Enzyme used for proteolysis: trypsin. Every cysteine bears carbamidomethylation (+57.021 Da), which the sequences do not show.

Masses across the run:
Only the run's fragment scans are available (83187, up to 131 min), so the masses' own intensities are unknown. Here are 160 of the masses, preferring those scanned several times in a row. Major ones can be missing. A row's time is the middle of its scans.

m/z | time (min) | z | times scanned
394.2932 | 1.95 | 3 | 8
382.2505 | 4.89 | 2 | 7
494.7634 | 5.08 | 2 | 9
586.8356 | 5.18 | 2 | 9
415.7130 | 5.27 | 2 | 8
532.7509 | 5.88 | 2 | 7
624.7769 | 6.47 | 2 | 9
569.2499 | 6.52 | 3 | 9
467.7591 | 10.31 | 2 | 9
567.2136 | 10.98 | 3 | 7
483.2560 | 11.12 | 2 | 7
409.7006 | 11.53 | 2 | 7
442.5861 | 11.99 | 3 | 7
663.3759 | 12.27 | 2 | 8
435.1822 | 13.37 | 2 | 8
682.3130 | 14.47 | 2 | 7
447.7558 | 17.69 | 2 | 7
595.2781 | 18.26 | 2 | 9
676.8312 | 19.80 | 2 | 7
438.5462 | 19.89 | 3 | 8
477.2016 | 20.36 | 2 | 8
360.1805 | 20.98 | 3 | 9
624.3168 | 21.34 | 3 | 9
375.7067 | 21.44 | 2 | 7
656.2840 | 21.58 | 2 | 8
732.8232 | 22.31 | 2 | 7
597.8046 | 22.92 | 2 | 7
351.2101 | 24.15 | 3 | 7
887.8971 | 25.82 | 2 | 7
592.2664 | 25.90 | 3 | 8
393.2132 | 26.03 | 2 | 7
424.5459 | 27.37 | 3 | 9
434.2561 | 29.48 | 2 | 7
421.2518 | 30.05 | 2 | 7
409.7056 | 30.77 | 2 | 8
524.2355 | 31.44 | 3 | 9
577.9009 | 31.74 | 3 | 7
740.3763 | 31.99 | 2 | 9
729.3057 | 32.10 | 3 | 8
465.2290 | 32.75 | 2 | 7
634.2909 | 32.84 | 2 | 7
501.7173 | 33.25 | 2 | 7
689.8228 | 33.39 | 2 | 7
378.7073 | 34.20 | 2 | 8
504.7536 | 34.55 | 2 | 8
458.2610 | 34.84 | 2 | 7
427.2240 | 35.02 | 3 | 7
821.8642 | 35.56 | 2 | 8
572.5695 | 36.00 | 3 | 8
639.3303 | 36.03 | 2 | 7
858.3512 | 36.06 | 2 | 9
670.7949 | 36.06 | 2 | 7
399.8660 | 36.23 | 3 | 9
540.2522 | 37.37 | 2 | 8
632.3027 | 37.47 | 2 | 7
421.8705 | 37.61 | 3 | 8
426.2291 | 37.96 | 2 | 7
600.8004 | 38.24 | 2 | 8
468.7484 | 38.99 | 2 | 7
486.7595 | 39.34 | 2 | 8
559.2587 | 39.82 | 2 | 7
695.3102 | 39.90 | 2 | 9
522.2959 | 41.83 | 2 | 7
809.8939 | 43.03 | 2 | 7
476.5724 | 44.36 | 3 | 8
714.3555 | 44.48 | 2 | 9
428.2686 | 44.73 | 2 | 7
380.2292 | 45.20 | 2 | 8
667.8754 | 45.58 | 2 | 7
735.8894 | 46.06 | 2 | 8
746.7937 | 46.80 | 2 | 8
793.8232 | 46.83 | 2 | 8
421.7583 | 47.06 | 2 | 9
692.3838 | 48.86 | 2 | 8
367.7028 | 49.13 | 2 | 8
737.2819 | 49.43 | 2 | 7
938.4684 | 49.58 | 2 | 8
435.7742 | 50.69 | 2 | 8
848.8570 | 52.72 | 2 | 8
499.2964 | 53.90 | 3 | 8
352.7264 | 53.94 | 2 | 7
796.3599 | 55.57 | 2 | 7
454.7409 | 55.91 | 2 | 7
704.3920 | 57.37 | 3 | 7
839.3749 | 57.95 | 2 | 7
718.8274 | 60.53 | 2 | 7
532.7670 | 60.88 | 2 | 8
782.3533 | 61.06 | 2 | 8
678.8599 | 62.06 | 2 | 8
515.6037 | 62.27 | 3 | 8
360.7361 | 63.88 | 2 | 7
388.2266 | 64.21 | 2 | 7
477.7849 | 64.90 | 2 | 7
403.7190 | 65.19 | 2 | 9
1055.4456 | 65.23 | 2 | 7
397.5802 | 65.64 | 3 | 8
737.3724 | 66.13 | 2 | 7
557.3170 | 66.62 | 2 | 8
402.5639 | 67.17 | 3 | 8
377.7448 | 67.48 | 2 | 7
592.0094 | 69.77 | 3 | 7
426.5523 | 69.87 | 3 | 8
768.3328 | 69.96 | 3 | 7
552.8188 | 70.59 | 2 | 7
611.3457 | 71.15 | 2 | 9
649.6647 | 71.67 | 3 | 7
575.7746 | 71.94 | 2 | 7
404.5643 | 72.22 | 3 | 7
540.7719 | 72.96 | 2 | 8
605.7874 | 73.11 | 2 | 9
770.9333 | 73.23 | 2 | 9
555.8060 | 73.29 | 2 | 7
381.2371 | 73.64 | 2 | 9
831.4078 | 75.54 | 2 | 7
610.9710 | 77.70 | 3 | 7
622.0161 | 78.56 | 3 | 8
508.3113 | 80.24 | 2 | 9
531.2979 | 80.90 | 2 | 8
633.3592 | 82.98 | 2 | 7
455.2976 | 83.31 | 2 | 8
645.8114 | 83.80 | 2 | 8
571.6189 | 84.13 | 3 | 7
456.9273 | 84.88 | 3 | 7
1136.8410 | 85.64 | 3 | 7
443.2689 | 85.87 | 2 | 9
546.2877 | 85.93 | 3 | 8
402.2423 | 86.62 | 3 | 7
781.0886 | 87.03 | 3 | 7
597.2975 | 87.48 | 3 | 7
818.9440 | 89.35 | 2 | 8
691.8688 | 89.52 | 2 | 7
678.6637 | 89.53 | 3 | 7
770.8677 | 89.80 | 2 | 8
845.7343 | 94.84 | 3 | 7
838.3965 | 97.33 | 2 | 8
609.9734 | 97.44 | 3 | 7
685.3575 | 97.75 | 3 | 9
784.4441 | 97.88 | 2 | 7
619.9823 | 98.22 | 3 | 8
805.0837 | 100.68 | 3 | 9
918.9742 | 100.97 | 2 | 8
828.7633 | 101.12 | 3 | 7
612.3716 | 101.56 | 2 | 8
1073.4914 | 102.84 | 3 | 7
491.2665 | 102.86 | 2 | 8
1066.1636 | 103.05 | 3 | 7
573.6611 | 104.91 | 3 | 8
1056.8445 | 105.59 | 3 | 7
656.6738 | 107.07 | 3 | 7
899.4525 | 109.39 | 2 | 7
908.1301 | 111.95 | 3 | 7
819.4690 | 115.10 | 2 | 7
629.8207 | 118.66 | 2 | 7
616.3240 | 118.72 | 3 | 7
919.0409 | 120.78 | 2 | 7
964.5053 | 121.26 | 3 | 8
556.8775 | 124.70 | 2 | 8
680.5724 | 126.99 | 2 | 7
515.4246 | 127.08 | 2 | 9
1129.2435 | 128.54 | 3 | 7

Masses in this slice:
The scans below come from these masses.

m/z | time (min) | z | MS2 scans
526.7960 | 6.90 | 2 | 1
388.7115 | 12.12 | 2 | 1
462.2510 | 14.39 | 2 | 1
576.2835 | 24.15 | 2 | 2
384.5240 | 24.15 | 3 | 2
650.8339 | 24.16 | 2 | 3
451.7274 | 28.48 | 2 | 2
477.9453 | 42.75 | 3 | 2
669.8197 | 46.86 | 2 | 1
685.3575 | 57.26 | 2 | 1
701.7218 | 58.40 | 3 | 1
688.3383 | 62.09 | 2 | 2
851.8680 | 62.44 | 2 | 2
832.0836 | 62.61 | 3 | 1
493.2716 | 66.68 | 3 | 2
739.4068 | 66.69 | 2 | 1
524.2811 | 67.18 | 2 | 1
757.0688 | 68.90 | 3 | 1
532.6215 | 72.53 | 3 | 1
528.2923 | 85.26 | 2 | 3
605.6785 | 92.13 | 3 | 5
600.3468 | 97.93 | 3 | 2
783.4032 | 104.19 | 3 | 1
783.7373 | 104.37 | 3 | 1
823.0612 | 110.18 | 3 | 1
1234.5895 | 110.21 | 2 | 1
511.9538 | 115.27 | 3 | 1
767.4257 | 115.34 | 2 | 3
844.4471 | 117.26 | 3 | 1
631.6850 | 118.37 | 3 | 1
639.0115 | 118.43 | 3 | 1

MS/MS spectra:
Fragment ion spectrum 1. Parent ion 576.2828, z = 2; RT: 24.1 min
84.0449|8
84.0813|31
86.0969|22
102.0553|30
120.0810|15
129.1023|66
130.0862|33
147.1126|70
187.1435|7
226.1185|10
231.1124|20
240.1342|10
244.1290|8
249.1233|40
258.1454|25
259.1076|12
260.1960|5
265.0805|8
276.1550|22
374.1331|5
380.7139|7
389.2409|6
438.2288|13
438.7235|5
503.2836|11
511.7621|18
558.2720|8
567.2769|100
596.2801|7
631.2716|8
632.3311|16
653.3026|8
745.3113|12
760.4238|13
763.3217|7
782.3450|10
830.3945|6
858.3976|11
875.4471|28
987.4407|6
Sequences that fit: {"EFDKENIEK": 0.98}
What each peak is: 567.2769: parent-H2O 2+; 147.1126: y1; 129.1023: y1-H2O; 249.1233: a2; 130.0862: y1-NH3; 84.0813: imm. K-NH3; 102.0553: a1; 875.4471: y7; 258.1454: y2-H2O; 276.1550: y2; 86.0969: imm. L/I; 511.7621: y8 2+; 632.3311: y5; 120.0810: imm. F; 760.4238: y6; 438.2288: y7 2+; 259.1076: b2-H2O; 745.3113: b6-H2O; 503.2836: y4; 858.3976: b7-H2O; 631.2716: b5-H2O; 84.0449: imm. E-H2O; 244.1290: int. DK; 380.7139: y6 2+; 763.3217: b6; 987.4407: b8-H2O; 389.2409: y3; 374.1331: b3-H2O

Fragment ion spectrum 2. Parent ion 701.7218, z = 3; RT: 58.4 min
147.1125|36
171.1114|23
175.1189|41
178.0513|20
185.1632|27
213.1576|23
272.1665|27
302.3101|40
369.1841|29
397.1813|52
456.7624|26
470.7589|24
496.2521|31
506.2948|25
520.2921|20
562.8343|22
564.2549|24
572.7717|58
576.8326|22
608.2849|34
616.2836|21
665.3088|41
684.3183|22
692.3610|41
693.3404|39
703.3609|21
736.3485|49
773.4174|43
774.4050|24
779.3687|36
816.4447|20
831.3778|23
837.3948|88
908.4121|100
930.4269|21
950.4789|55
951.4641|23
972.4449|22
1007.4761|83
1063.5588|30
Sequences that fit: {"KNNVKNEIVILTATSGDTGK selected as M+1": 0.90}
What each peak is: 837.3948: y9; 950.4789: y10; 736.3485: y8; 665.3088: y7; 147.1125: y1; 1063.5588: y11; 564.2549: y6; 470.7589: b8 2+; 576.8326: b10 2+; 520.2921: b9 2+

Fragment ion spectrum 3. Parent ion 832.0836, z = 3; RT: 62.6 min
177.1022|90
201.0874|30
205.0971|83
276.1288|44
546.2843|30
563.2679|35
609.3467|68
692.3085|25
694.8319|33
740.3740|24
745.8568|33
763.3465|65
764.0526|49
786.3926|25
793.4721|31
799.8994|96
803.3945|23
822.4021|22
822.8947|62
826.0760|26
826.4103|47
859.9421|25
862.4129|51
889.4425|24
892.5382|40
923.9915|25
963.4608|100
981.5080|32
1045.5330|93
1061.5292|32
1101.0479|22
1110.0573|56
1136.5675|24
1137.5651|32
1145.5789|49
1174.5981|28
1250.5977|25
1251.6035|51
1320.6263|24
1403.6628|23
Sequences that fit: {"GFAEGADKITALNDKTVAEGTEEK": 0.99}
What each peak is: 963.4608: y9; 1045.5330: b21 2+; 177.1022: a2; 205.0971: b2; 763.3465: y7; 1110.0573: b22 2+; 862.4129: y8; 1145.5789: y22 2+; 764.0526: y22 3+; 826.4103: parent-NH3 3+; 276.1288: b3; 563.2679: y5; 981.5080: y18 2+; 1061.5292: b11; 201.0874: int. AE; 546.2843: y10 2+; 1174.5981: b12; 826.0760: parent-H2O 3+; 859.9421: y16 2+; 692.3085: y6; 923.9915: y17 2+; 1136.5675: y22-H2O 2+; 889.4425: b9; 1320.6263: y12; 740.3740: y21 3+; 803.3945: y15 2+; 1403.6628: b14; 1101.0479: b22-H2O 2+

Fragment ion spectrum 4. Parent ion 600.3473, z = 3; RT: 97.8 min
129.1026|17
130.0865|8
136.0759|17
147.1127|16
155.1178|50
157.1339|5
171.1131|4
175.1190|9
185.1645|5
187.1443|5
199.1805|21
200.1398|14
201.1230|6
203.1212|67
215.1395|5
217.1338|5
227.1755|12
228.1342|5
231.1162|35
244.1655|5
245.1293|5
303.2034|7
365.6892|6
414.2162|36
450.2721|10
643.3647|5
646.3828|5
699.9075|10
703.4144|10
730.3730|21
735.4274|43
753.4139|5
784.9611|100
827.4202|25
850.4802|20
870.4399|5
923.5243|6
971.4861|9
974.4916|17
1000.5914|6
Sequences that fit: {"VMVALREPSLGPVFGVK": 0.99}
What each peak is: 784.9611: y15 2+; 203.1212: a2; 735.4274: y14 2+; 231.1162: b2; 850.4802: y16 2+; 129.1026: y1-H2O; 147.1127: y1; 450.2721: y4; 703.4144: y7; 699.9075: y13 2+; 130.0865: y1-NH3; 303.2034: y3; 1000.5914: y10; 201.1230: int. SL; 643.3647: y12 2+; 171.1131: int. VA

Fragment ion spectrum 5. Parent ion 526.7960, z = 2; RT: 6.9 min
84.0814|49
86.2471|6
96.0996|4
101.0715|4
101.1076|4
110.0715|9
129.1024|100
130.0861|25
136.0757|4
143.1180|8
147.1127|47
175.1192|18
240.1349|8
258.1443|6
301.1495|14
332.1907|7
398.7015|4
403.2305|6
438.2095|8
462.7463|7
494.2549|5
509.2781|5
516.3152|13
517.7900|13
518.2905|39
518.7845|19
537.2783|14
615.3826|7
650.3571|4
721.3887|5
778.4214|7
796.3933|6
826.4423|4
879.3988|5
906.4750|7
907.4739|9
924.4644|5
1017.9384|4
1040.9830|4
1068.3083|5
Sequences that fit: {"KGDHVLAGQK": 0.99}
What each peak is: 129.1024: y1-H2O; 84.0814: imm. K-NH3; 147.1127: y1; 518.2905: parent-NH3 2+; 130.0861: y1-NH3; 301.1495: b3; 537.2783: b5; 517.7900: parent-H2O 2+; 516.3152: y5; 110.0715: imm. H; 907.4739: y9-NH3; 438.2095: b4; 906.4750: b9; 462.7463: y9 2+; 615.3826: y6; 778.4214: b8; 332.1907: y3; 403.2305: y4; 258.1443: y2-NH3; 721.3887: b7; 650.3571: b6; 101.0715: imm. Q; 101.1076: a1

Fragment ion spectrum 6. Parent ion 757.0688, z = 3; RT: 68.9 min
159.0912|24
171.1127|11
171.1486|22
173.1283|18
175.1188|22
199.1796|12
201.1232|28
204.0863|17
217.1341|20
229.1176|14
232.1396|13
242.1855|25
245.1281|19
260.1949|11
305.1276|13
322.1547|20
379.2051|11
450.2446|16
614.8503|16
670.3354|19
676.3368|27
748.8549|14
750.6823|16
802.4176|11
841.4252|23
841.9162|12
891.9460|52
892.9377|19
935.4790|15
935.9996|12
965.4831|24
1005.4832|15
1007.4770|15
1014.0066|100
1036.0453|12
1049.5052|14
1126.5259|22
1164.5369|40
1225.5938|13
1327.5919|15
Sequences that fit: {"LKPFTGASIQVGDKNSSDYLK selected as M+1": 0.90}
What each peak is: 1014.0066: y19 2+; 891.9460: y17 2+; 676.3368: y19 3+; 242.1855: b2; 965.4831: y18 2+; 841.4252: y16 2+; 1126.5259: y10; 1005.4832: y19-NH3 2+; 1225.5938: y11; 260.1949: y2

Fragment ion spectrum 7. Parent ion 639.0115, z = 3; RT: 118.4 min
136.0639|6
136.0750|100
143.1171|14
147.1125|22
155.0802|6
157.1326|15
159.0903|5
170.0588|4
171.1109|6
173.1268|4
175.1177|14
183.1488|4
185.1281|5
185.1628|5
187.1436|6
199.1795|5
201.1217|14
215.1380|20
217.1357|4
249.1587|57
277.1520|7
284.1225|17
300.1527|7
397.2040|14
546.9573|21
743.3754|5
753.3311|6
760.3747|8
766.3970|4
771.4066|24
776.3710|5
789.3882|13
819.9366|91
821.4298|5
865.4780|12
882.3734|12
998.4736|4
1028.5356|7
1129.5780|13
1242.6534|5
Sequences that fit: {"YLPGELLTYVAEQIGVK with a sodium ion in place of a proton (+21.982 Da) (unlocalised)": 0.90}
What each peak is: 136.0750: imm. Y; 819.9366: y15 2+; 249.1587: a2; 771.4066: y14 2+; 147.1125: y1; 546.9573: y15 3+; 215.1380: int. LT; 284.1225: int. PGE; 143.1171: int. VA-CO; 397.2040: int. LPGE; 1129.5780: y10; 865.4780: y8; 277.1520: b2; 300.1527: int. GEL; 1028.5356: y9; 171.1109: int. VA; 155.0802: int. PG; 187.1436: int. LT-CO; 1242.6534: y11; 766.3970: y7

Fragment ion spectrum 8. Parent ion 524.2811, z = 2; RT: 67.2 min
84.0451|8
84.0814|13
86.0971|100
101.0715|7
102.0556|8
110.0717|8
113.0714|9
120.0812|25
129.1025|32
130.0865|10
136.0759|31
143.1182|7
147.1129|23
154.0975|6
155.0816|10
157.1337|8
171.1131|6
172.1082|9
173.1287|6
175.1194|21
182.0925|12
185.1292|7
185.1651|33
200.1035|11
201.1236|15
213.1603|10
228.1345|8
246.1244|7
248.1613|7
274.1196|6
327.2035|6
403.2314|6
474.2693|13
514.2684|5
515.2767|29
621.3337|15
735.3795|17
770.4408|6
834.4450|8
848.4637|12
Sequences that fit: {"QAINFAIDR": 0.99}
What each peak is: 86.0971: imm. L/I; 515.2767: parent-H2O 2+; 120.0812: imm. F; 175.1194: y1; 735.3795: y6; 621.3337: y5; 474.2693: y4; 182.0925: b2-H2O; 848.4637: y7; 200.1035: b2; 172.1082: a2; 228.1345: int. IN; 157.1337: int. AI-CO; 84.0451: imm. Q-NH3; 101.0715: a1; 185.1292: int. AI; 403.2314: y3

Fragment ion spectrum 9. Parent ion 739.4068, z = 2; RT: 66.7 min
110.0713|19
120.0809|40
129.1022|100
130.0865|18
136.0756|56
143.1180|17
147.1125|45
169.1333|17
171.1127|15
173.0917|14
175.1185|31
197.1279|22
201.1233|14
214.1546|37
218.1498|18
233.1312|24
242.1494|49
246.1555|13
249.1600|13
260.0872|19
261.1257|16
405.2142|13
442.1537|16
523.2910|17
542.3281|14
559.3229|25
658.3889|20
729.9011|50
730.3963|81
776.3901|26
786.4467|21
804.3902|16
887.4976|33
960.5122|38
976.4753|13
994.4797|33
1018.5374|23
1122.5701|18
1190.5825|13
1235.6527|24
Sequences that fit: {"GLAYIAIAEDGTRK": 0.90}
What each peak is: 129.1022: y1-H2O; 730.3963: parent-H2O 2+; 136.0756: imm. Y; 242.1494: b3; 147.1125: y1; 960.5122: y9; 214.1546: a3; 776.3901: y7; 130.0865: y1-NH3; 143.1180: a2; 171.1127: b2; 405.2142: b4

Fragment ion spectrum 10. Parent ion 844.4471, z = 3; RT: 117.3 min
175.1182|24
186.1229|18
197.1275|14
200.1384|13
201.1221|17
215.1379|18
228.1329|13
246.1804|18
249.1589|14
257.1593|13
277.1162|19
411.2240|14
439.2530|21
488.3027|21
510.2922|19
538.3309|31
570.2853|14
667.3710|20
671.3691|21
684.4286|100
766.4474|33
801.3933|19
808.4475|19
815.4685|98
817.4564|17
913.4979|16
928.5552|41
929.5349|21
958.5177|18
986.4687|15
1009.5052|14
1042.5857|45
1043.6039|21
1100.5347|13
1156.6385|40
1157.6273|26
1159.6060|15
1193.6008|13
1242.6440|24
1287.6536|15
Sequences that fit: unknown
Part of the spectrum fits: AGKPAIEVFEEAMNNIMPVLEVK (3+, m/z 843.78): 246.1804: y2; 257.1593: b3; 538.3309: b6; 684.4286: y6; 766.4474: b8; 815.4685: y7; 928.5552: y8; 1156.6385: y10; 1242.6440: b12

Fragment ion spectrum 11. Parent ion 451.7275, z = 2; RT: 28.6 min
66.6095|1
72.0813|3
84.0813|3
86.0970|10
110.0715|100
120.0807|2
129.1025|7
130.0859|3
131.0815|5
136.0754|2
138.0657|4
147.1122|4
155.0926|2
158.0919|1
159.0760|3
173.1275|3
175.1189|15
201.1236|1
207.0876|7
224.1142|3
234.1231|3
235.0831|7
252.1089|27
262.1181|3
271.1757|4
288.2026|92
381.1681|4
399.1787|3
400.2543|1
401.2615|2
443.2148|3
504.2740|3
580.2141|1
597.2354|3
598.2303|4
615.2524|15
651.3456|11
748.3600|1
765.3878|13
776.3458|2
Sequences that fit: {"HNFTDIR": 0.99}
What each peak is: 110.0715: imm. H; 288.2026: y2; 252.1089: b2; 615.2524: b5; 175.1189: y1; 765.3878: y6; 651.3456: y5; 86.0970: imm. L/I; 235.0831: b2-NH3; 381.1681: b3-H2O; 598.2303: b5-NH3; 271.1757: y2-NH3; 262.1181: int. NF; 504.2740: y4; 399.1787: b3; 597.2354: b5-H2O; 234.1231: int. NF-CO; 443.2148: parent-NH3 2+; 224.1142: a2; 120.0807: imm. F; 158.0919: y1-NH3; 748.3600: y6-NH3

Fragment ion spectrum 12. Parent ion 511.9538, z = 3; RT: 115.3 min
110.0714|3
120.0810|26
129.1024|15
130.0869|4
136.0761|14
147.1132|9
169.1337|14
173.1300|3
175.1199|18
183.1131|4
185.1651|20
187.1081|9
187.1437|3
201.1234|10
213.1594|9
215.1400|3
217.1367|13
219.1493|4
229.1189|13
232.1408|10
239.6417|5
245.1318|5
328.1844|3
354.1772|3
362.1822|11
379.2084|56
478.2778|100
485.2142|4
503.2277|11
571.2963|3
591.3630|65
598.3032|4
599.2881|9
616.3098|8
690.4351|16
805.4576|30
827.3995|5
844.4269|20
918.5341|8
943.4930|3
Sequences that fit: {"LMGNSLLDVIVFGR": 0.99}
What each peak is: 478.2778: y4; 591.3630: y5; 379.2084: y3; 805.4576: y7; 120.0810: imm. F; 844.4269: b8; 185.1651: int. VI-CO; 175.1199: y1; 690.4351: y6; 229.1189: int. LD; 217.1367: a2; 503.2277: b5; 362.1822: y3-NH3; 232.1408: y2; 201.1234: int. SL; 599.2881: b6-NH3; 213.1594: int. VI; 918.5341: y8; 616.3098: b6; 239.6417: y4 2+; 827.3995: b8-NH3; 245.1318: b2; 485.2142: b5-H2O; 598.3032: b6-H2O; 183.1131: int. SL-H2O; 943.4930: b9; 173.1300: int. SL-CO; 328.1844: int. LDV

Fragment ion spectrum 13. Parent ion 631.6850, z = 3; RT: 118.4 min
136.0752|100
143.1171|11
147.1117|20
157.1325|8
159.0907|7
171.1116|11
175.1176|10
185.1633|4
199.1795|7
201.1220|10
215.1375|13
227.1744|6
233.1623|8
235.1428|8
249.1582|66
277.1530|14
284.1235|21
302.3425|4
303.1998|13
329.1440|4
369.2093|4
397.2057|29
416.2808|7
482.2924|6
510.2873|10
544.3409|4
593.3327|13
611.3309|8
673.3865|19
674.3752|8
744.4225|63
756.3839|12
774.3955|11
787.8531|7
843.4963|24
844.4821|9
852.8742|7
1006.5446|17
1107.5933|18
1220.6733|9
Compared with scan 7, the neutral mass is about 21.98 Da lighter. Recurring here: scan 7's b2 and y1. Shifted by that mass: scan 7's y7 to 744.4225, y8 to 843.4963, y9 to 1006.5446, y10 to 1107.5933.
Sequences that fit: {"YLPGELLTYVAEQIGVK": 0.99}
What each peak is: 136.0752: imm. Y; 249.1582: a2; 744.4225: y7; 397.2057: int. LPGE; 843.4963: y8; 284.1235: int. PGE; 147.1117: y1; 673.3865: y6; 1107.5933: y10; 1006.5446: y9; 277.1530: b2; 303.1998: y3; 215.1375: int. LT; 171.1116: int. VA; 143.1171: int. VA-CO; 510.2873: int. PGELL; 1220.6733: b11; 611.3309: int. PGELLT; 416.2808: y4; 199.1795: int. LL-CO; 227.1744: int. LL; 544.3409: y5; 329.1440: int. AEQ

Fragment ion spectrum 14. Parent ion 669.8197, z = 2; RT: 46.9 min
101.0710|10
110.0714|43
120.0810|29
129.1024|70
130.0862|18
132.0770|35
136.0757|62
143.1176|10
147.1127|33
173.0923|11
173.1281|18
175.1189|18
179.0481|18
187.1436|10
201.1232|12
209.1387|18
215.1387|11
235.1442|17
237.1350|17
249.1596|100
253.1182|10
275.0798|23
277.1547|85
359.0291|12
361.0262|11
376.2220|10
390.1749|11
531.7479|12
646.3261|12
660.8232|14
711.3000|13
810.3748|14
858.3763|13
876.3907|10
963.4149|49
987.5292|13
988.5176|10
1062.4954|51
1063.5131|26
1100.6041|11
Sequences that fit: {"IYVSDDGKAHFS": 0.99}
What each peak is: 249.1596: a2; 277.1547: b2; 136.0757: imm. Y; 1062.4954: y10; 963.4149: y9; 110.0714: imm. H; 120.0810: imm. F; 660.8232: parent-H2O 2+; 858.3763: y8-H2O; 531.7479: y10 2+; 646.3261: y6; 390.1749: y3; 253.1182: y2; 376.2220: b3; 876.3907: y8

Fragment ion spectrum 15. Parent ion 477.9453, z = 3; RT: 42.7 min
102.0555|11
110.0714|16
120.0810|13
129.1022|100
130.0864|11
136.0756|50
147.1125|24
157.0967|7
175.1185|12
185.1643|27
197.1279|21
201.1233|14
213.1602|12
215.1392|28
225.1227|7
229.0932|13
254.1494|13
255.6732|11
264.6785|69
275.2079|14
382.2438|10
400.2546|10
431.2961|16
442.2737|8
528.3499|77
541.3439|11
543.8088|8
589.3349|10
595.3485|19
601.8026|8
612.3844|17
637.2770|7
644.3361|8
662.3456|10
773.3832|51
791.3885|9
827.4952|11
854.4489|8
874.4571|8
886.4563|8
Sequences that fit: {"ELAYKGQ[Deamidated]IPGVKK": 0.99}
What each peak is: 129.1022: y1-H2O; 528.3499: y5; 264.6785: y5 2+; 773.3832: b7-H2O; 136.0756: imm. Y; 215.1392: a2; 147.1125: y1; 595.3485: y11 2+; 431.2961: y4; 275.2079: y2; 254.1494: int. PGV; 130.0864: y1-NH3; 827.4952: y8; 102.0555: a1; 382.2438: int. PGVK; 662.3456: b6; 791.3885: b7; 644.3361: b6-H2O; 886.4563: b8-H2O; 157.0967: int. GV; 225.1227: b2-H2O

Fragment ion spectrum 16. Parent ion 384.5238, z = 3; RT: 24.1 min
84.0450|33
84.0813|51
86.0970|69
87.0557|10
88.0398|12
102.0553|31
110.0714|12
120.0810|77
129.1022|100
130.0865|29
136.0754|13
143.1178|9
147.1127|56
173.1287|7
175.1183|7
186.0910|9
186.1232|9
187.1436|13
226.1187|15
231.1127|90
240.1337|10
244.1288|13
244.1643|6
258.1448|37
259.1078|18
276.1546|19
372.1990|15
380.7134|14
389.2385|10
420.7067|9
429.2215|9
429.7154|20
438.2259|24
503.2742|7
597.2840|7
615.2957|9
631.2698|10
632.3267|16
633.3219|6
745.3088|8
The same neutral mass as scan 1, at another charge and at about the same time. Recurring here: that scan's y1, y2, y3, y5, y6 2+ and y7 2+.
Sequences that fit: {"EFDKENIEK": 0.99}
What each peak is: 129.1022: y1-H2O; 120.0810: imm. F; 86.0970: imm. L/I; 147.1127: y1; 84.0813: imm. K-NH3; 258.1448: y2-H2O; 84.0450: imm. E-H2O; 102.0553: a1; 130.0865: y1-NH3; 438.2259: y7 2+; 429.7154: y7-NH3 2+; 276.1546: y2; 259.1078: b2-H2O; 632.3267: y5; 372.1990: y6-NH3 2+; 380.7134: y6 2+; 244.1288: int. DK; 88.0398: imm. D; 389.2385: y3; 87.0557: imm. N; 631.2698: b5-H2O; 429.2215: y7-H2O 2+; 615.2957: y5-NH3; 745.3088: b6-H2O

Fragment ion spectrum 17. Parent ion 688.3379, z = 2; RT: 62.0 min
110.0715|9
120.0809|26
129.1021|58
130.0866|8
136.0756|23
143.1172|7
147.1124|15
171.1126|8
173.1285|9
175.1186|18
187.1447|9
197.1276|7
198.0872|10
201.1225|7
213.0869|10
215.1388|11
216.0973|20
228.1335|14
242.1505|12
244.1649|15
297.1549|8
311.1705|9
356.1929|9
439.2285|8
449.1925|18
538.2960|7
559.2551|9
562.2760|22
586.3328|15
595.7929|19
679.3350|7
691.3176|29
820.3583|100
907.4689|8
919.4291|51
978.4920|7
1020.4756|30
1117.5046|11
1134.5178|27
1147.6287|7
Sequences that fit: {"AGINTVEELCNR": 0.99}
What each peak is: 820.3583: y6; 919.4291: y7; 1020.4756: y8; 691.3176: y5; 1134.5178: y9; 562.2760: y4; 216.0973: int. NT; 449.1925: y3; 175.1186: y1; 228.1335: int. IN; 242.1505: b3; 198.0872: int. NT-H2O; 173.1285: int. TV-CO; 559.2551: y9-NH3 2+; 356.1929: b4; 171.1126: int. GI; 439.2285: b5-H2O; 201.1225: int. TV; 679.3350: parent-H2O 2+; 538.2960: b6-H2O; 143.1172: int. GI-CO

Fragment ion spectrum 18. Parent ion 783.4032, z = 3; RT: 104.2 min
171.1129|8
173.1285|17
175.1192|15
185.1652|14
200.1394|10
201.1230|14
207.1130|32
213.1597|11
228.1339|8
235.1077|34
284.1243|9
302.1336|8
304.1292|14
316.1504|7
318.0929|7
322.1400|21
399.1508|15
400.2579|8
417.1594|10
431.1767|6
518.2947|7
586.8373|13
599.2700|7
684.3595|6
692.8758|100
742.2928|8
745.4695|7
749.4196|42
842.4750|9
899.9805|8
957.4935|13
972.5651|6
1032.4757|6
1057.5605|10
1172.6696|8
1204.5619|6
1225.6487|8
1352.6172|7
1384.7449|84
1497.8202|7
Sequences that fit: {"YASLDDSVIPDAENLKVTLER": 0.99}
What each peak is: 692.8758: y12 2+; 1384.7449: y12; 749.4196: y13 2+; 235.1077: b2; 207.1130: a2; 322.1400: b3; 173.1285: int. SL-CO; 175.1192: y1; 185.1652: int. VI-CO; 201.1230: int. SL; 304.1292: b3-H2O; 586.8373: y10 2+; 957.4935: y17 2+; 213.1597: int. VI; 1057.5605: y19 2+; 417.1594: int. DDSV; 200.1394: int. NL-CO; 842.4750: y15 2+; 284.1243: int. PDA; 899.9805: y16 2+; 302.1336: int. DSV; 1172.6696: y10; 228.1339: int. NL; 316.1504: int. SLD; 1497.8202: y13; 518.2947: y4; 318.0929: int. DDS; 684.3595: y12-NH3 2+; 431.1767: int. SLDD

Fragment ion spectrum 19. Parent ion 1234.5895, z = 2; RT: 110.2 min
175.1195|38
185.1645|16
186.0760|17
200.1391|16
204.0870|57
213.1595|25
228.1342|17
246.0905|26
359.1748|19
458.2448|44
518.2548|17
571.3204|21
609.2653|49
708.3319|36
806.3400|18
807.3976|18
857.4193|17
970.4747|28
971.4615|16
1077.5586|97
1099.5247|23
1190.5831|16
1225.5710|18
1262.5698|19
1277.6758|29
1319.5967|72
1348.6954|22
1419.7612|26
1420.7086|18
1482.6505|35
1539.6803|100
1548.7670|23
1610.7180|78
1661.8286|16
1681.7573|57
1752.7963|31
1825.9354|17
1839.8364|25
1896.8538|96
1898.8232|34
Sequences that fit: {"IVMNIGSAAAGYGYEYVVSTMDR selected as M+1": 0.99}
What each peak is: 1539.6803: y13; 1896.8538: y18; 1610.7180: y14; 1319.5967: y11; 1681.7573: y15; 609.2653: y5; 458.2448: b4; 175.1195: y1; 708.3319: y6; 1482.6505: y12; 1752.7963: y16; 970.4747: y8; 246.0905: int. MN; 213.1595: b2; 1839.8364: y17; 1099.5247: y9; 571.3204: b5; 1262.5698: y10; 359.1748: int. MNI; 807.3976: y7; 1225.5710: parent-NH3 2+; 228.1342: int. NI; 185.1645: a2; 200.1391: int. NI-CO

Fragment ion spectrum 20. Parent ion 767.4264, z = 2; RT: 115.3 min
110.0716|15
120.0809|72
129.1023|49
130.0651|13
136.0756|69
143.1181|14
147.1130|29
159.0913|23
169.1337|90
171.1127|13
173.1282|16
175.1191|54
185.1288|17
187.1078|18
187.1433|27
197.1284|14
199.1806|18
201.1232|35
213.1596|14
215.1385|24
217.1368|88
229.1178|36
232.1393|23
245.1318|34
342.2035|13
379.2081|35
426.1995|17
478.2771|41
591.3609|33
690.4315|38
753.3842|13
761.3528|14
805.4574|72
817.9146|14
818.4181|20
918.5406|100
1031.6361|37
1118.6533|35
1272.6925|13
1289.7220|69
Same neutral mass as scan 12, in a different charge state and at about the same time. Shared peaks include scan 12's y1, y2, y3, y4, y5, y6, y7 and y8.
Sequences that fit: {"LMGNSLLDVIVFGR": 0.99}
What each peak is: 918.5406: y8; 217.1368: a2; 805.4574: y7; 120.0809: imm. F; 1289.7220: y12; 175.1191: y1; 478.2771: y4; 690.4315: y6; 229.1178: int. LD; 201.1232: int. SL; 1118.6533: y10; 379.2081: y3; 245.1318: b2; 591.3609: y5; 232.1393: y2; 173.1282: int. SL-CO; 213.1596: int. VI; 342.2035: int. LLD; 1272.6925: y12-NH3

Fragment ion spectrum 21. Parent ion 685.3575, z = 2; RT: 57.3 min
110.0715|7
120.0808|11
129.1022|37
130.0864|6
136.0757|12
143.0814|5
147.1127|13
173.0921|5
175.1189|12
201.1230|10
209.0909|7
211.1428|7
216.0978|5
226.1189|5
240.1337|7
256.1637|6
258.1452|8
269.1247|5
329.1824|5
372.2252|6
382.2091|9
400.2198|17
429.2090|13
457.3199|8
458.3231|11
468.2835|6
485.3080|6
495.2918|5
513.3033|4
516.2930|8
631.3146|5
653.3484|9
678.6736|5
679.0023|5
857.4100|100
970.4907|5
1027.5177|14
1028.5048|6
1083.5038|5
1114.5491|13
Sequences that fit: {"AALSGLPEDAQAAR": 0.99}
What each peak is: 857.4100: y8; 400.2198: b5; 1027.5177: y10; 429.2090: y8 2+; 1114.5491: y11; 175.1189: y1; 201.1230: int. LS; 382.2091: b5-H2O; 516.2930: y5; 258.1452: int. LSG; 211.1428: int. LP; 240.1337: int. LSG-H2O; 485.3080: a6; 372.2252: a5; 256.1637: b3; 495.2918: b6-H2O; 143.0814: b2; 970.4907: y9; 329.1824: int. ALSG; 631.3146: y6; 513.3033: b6

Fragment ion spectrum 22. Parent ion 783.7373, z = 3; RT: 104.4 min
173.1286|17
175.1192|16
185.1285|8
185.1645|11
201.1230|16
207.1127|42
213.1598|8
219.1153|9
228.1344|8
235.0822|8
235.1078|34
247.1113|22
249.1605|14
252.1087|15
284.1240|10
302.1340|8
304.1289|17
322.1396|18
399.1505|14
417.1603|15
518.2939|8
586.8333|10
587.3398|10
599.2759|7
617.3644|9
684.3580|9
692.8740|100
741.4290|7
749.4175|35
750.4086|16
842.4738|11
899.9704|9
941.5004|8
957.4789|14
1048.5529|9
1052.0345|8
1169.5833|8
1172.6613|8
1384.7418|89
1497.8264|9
Sequences that fit: {"YASLDDSVIPDAENLKVTLER selected as M+1": 0.99}
What each peak is: 692.8740: y12 2+; 1384.7418: y12; 207.1127: a2; 749.4175: y13 2+; 235.1078: b2; 322.1396: b3; 173.1286: int. SL-CO; 304.1289: b3-H2O; 201.1230: int. SL; 175.1192: y1; 417.1603: int. DDSV; 842.4738: y15 2+; 185.1645: int. VI-CO; 587.3398: y10 2+ iso1; 586.8333: y10 2+; 284.1240: int. PDA; 684.3580: y12-NH3 2+; 617.3644: y5; 1048.5529: y19-H2O 2+; 1497.8264: y13; 1172.6613: y10; 518.2939: y4; 213.1598: int. VI; 228.1344: int. NL; 302.1340: int. DSV

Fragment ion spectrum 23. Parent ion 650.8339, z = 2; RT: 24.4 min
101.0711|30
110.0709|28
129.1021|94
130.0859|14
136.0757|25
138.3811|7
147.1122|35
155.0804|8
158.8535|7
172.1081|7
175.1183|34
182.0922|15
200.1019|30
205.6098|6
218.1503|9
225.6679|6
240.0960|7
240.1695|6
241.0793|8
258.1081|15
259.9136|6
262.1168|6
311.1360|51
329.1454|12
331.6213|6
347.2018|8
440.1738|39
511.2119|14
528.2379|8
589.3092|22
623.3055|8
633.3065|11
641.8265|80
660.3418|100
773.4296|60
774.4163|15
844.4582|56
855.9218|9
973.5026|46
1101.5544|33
Sequences that fit: {"QAQEAIANQATR": 0.99}
What each peak is: 660.3418: y6; 641.8265: parent-H2O 2+; 773.4296: y7; 844.4582: y8; 311.1360: b3-NH3; 973.5026: y9; 440.1738: b4-NH3; 175.1183: y1; 1101.5544: y10; 200.1019: b2; 101.0711: a1; 589.3092: y5; 182.0922: b2-H2O; 258.1081: int. QE; 511.2119: b5-NH3; 329.1454: int. AQE; 347.2018: y3; 528.2379: b5; 623.3055: b6-H2O; 240.0960: int. QE-H2O; 172.1081: a2

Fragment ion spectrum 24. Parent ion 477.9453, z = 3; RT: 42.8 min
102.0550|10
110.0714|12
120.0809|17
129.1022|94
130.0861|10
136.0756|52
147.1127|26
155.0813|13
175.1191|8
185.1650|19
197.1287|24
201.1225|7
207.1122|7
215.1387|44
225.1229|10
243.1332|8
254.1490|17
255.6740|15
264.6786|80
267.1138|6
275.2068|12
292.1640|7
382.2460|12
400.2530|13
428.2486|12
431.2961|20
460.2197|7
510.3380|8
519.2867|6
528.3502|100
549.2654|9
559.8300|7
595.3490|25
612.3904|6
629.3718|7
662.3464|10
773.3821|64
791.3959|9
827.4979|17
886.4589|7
Same precursor as scan 15 and at about the same time. The peaks in common include that scan's b7, y1, y2, y4, y5, y5 2+, y8 and y11 2+.
Sequences that fit: {"ELAYKGQ[Deamidated]IPGVKK": 0.98}
What each peak is: 528.3502: y5; 129.1022: y1-H2O; 264.6786: y5 2+; 773.3821: b7-H2O; 136.0756: imm. Y; 215.1387: a2; 147.1127: y1; 595.3490: y11 2+; 431.2961: y4; 254.1490: int. PGV; 827.4979: y8; 155.0813: int. PG; 382.2460: int. PGVK; 275.2068: y2; 428.2486: int. KGQ[Deamidated]I; 662.3464: b6; 130.0861: y1-NH3; 225.1229: b2-H2O; 102.0550: a1; 791.3959: b7; 243.1332: b2; 886.4589: b8-H2O; 292.1640: int. YK; 559.8300: y10 2+

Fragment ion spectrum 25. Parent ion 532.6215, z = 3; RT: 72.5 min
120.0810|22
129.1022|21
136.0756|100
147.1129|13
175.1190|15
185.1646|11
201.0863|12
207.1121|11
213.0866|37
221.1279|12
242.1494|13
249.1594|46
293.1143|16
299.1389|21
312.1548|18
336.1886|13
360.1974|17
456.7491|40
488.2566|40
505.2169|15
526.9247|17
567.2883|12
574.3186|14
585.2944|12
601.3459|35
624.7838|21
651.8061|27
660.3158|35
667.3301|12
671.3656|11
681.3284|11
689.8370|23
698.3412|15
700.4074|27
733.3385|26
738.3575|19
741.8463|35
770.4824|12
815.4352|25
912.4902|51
Sequences that fit: {"LQTNGAVPDVLQQGR": 0.99}
What each peak is: 912.4902: y8; 488.2566: y4; 456.7491: y8 2+; 601.3459: y5; 700.4074: y6; 815.4352: y7; 312.1548: int. VPD; 360.1974: y3; 175.1190: y1; 242.1494: b2; 585.2944: b6; 667.3301: b7-NH3; 567.2883: b6-H2O

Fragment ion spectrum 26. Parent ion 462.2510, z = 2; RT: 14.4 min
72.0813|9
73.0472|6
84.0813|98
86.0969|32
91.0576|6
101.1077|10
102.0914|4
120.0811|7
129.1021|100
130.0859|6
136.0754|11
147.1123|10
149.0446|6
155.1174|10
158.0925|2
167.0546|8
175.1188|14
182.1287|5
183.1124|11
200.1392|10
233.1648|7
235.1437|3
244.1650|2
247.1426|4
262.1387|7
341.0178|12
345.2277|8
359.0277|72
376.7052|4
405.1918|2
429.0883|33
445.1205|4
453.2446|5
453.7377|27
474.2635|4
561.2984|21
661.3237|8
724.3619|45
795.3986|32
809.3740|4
Sequences that fit: {"KAYSEGLR": 0.99}
What each peak is: 84.0813: imm. K-NH3; 724.3619: y6; 795.3986: y7; 86.0969: imm. L/I; 453.7377: parent-NH3 2+; 561.2984: y5; 175.1188: y1; 183.1124: b2-NH3; 136.0754: imm. Y; 101.1077: a1; 200.1392: b2; 345.2277: y3; 182.1287: b2-H2O; 453.2446: parent-H2O 2+; 474.2635: y4; 158.0925: y1-NH3

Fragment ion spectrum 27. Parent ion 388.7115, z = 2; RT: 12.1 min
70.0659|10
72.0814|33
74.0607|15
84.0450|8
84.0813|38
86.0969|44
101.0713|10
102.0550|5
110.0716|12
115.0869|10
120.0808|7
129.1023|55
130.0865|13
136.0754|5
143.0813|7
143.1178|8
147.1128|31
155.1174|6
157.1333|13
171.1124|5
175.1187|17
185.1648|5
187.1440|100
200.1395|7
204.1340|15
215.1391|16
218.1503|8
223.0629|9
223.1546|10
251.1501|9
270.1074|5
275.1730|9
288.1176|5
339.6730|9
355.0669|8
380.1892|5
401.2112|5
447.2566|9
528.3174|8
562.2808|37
Sequences that fit: {"TLDTAAGK": 0.80, "another sequence or form": 0.20}
What each peak is: 187.1440: a2; 129.1023: y1-H2O; 86.0969: imm. L/I; 84.0813: imm. K-NH3; 562.2808: y6; 147.1128: y1; 215.1391: b2; 204.1340: y2; 74.0607: a1; 130.0865: y1-NH3; 115.0869: int. AA-CO; 447.2566: y5; 275.1730: y3; 143.0813: int. AA; 270.1074: int. DTA-H2O; 288.1176: int. DTA

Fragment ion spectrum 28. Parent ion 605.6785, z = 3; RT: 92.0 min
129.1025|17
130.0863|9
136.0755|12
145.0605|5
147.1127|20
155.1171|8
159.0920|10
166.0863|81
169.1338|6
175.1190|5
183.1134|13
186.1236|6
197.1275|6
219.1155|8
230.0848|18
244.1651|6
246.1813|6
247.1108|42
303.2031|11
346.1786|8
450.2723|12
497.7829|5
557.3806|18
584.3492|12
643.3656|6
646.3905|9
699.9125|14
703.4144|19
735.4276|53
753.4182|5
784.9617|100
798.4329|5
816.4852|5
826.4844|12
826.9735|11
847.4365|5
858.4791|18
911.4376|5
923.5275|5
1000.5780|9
Compared with scan 4, this peptide measures about 15.99 Da heavier. Recurring here: that scan's y3, y4, y7, y10, y12 2+, y13 2+, y14 2+ and y15 2+. Moved by the same mass, divided by the ion's charge: that scan's b2 to 247.1108, y16 2+ to 858.4791.
Sequences that fit: {"VM[Oxidation]VALREPSLGPVFGVK": 0.99}
What each peak is: 784.9617: y15 2+; 735.4276: y14 2+; 247.1108: b2; 147.1127: y1; 703.4144: y7; 858.4791: y16 2+; 129.1025: y1-H2O; 699.9125: y13 2+; 183.1134: b2-CH4SO; 450.2723: y4; 826.4844: y16-CH4SO 2+; 584.3492: parent-CH4SO 3+; 303.2031: y3; 130.0863: y1-NH3; 646.3905: y6; 1000.5780: y10; 346.1786: b3; 219.1155: a2; 169.1338: int. PV-CO; 197.1275: int. PV; 643.3656: y12 2+; 246.1813: y2

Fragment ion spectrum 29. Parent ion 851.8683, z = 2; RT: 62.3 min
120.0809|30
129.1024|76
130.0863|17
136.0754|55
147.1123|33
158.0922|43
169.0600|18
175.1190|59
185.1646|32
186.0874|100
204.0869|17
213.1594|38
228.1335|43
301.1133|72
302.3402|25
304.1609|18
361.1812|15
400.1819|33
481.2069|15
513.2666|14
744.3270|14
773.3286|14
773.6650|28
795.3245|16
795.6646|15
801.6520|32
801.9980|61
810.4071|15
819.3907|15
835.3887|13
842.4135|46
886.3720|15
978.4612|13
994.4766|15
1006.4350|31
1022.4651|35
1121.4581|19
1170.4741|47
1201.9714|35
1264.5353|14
Sequences that fit: no confident match

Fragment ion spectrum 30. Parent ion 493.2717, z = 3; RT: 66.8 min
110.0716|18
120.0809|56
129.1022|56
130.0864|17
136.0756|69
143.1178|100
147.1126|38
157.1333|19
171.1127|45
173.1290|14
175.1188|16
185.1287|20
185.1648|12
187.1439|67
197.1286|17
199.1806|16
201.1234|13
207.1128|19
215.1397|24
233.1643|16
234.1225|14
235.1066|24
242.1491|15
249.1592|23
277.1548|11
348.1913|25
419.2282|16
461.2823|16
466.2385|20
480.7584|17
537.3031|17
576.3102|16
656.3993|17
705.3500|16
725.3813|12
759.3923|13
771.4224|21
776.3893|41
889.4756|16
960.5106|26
Same neutral mass as scan 9, in a different charge state and at about the same time. Shared peaks include scan 9's b2, b3, y1, y7 and y9.
Sequences that fit: {"GLAYIAIAEDGTRK": 0.99}
What each peak is: 143.1178: a2; 136.0756: imm. Y; 129.1022: y1-H2O; 171.1127: b2; 776.3893: y7; 147.1126: y1; 960.5106: y9; 348.1913: int. LAY; 235.1066: int. AY; 249.1592: int. YI-CO; 185.1287: int. LA; 207.1128: int. AY-CO; 157.1333: int. LA-CO; 480.7584: y9 2+; 537.3031: y10 2+; 130.0864: y1-NH3; 576.3102: y5; 461.2823: y4; 889.4756: y8; 419.2282: int. AYIA; 705.3500: y6; 242.1491: b3; 277.1548: int. YI

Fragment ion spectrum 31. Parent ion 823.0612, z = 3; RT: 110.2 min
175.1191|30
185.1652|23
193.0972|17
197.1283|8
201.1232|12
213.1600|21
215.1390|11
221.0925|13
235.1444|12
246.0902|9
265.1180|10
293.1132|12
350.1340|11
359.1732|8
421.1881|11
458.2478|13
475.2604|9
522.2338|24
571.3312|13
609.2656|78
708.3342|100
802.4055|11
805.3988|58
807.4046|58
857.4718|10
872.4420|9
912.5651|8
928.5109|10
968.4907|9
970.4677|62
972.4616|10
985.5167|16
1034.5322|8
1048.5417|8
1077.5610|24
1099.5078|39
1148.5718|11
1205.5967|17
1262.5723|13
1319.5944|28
Sequences that fit: {"IVMNIGSAAAGYGYEYVVSTMDR": 0.99}
What each peak is: 708.3342: y6; 609.2656: y5; 970.4677: y8; 807.4046: y7; 1099.5078: y9; 175.1191: y1; 1319.5944: y11; 522.2338: y4; 185.1652: a2; 213.1600: b2; 193.0972: int. GY-CO; 1205.5967: b13; 985.5167: b11; 221.0925: int. GY; 571.3312: b5; 1262.5723: y10; 458.2478: b4; 293.1132: int. YE; 1148.5718: b12; 350.1340: int. GYE; 421.1881: y3; 265.1180: int. YE-CO; 246.0902: int. MN; 968.4907: b11-NH3; 359.1732: int. MNI

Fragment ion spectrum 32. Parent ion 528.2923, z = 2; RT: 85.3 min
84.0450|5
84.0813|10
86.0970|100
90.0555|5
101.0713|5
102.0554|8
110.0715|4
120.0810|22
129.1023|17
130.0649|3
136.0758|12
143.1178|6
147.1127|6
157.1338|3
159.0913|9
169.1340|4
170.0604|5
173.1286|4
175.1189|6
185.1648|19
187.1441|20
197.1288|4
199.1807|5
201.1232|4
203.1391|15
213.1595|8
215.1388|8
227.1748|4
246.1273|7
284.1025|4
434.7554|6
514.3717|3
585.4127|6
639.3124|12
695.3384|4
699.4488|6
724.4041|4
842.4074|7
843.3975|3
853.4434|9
Sequences that fit: {"TIKYFAELA": 0.99}
What each peak is: 86.0970: imm. L/I; 120.0810: imm. F; 187.1441: a2; 203.1391: y2; 136.0758: imm. Y; 84.0813: imm. K-NH3; 853.4434: b7; 102.0554: imm. E; 215.1388: b2; 90.0555: y1; 84.0450: imm. E-H2O; 197.1288: b2-H2O; 695.3384: y6-H2O; 724.4041: b6

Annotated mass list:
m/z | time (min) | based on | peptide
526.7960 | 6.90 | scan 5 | KGDHVLAGQK
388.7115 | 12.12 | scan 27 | TLDTAAGK (uncertain)
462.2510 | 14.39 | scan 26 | KAYSEGLR
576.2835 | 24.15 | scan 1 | EFDKENIEK
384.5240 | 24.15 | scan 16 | EFDKENIEK
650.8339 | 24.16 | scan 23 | QAQEAIANQATR
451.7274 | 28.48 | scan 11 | HNFTDIR
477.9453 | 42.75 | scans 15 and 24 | ELAYKGQ[Deamidated]IPGVKK
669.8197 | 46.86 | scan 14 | IYVSDDGKAHFS
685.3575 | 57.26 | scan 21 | AALSGLPEDAQAAR
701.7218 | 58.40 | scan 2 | KNNVKNEIVILTATSGDTGK selected as M+1
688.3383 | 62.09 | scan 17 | AGINTVEELCNR
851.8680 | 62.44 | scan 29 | no label
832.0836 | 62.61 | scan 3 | GFAEGADKITALNDKTVAEGTEEK
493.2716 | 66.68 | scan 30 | GLAYIAIAEDGTRK
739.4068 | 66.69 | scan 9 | GLAYIAIAEDGTRK
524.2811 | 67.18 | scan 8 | QAINFAIDR
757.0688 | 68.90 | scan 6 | LKPFTGASIQVGDKNSSDYLK selected as M+1
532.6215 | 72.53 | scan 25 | LQTNGAVPDVLQQGR
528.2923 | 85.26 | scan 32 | TIKYFAELA
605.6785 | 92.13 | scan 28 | VM[Oxidation]VALREPSLGPVFGVK
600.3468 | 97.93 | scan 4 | VMVALREPSLGPVFGVK
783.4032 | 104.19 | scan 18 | YASLDDSVIPDAENLKVTLER
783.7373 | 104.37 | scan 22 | YASLDDSVIPDAENLKVTLER selected as M+1
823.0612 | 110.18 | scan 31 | IVMNIGSAAAGYGYEYVVSTMDR
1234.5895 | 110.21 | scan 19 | IVMNIGSAAAGYGYEYVVSTMDR selected as M+1
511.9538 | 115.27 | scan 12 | LMGNSLLDVIVFGR
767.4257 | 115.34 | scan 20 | LMGNSLLDVIVFGR
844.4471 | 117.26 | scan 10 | no label
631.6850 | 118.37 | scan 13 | YLPGELLTYVAEQIGVK
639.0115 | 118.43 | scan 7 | YLPGELLTYVAEQIGVK with a sodium ion in place of a proton (+21.982 Da); the site is not settled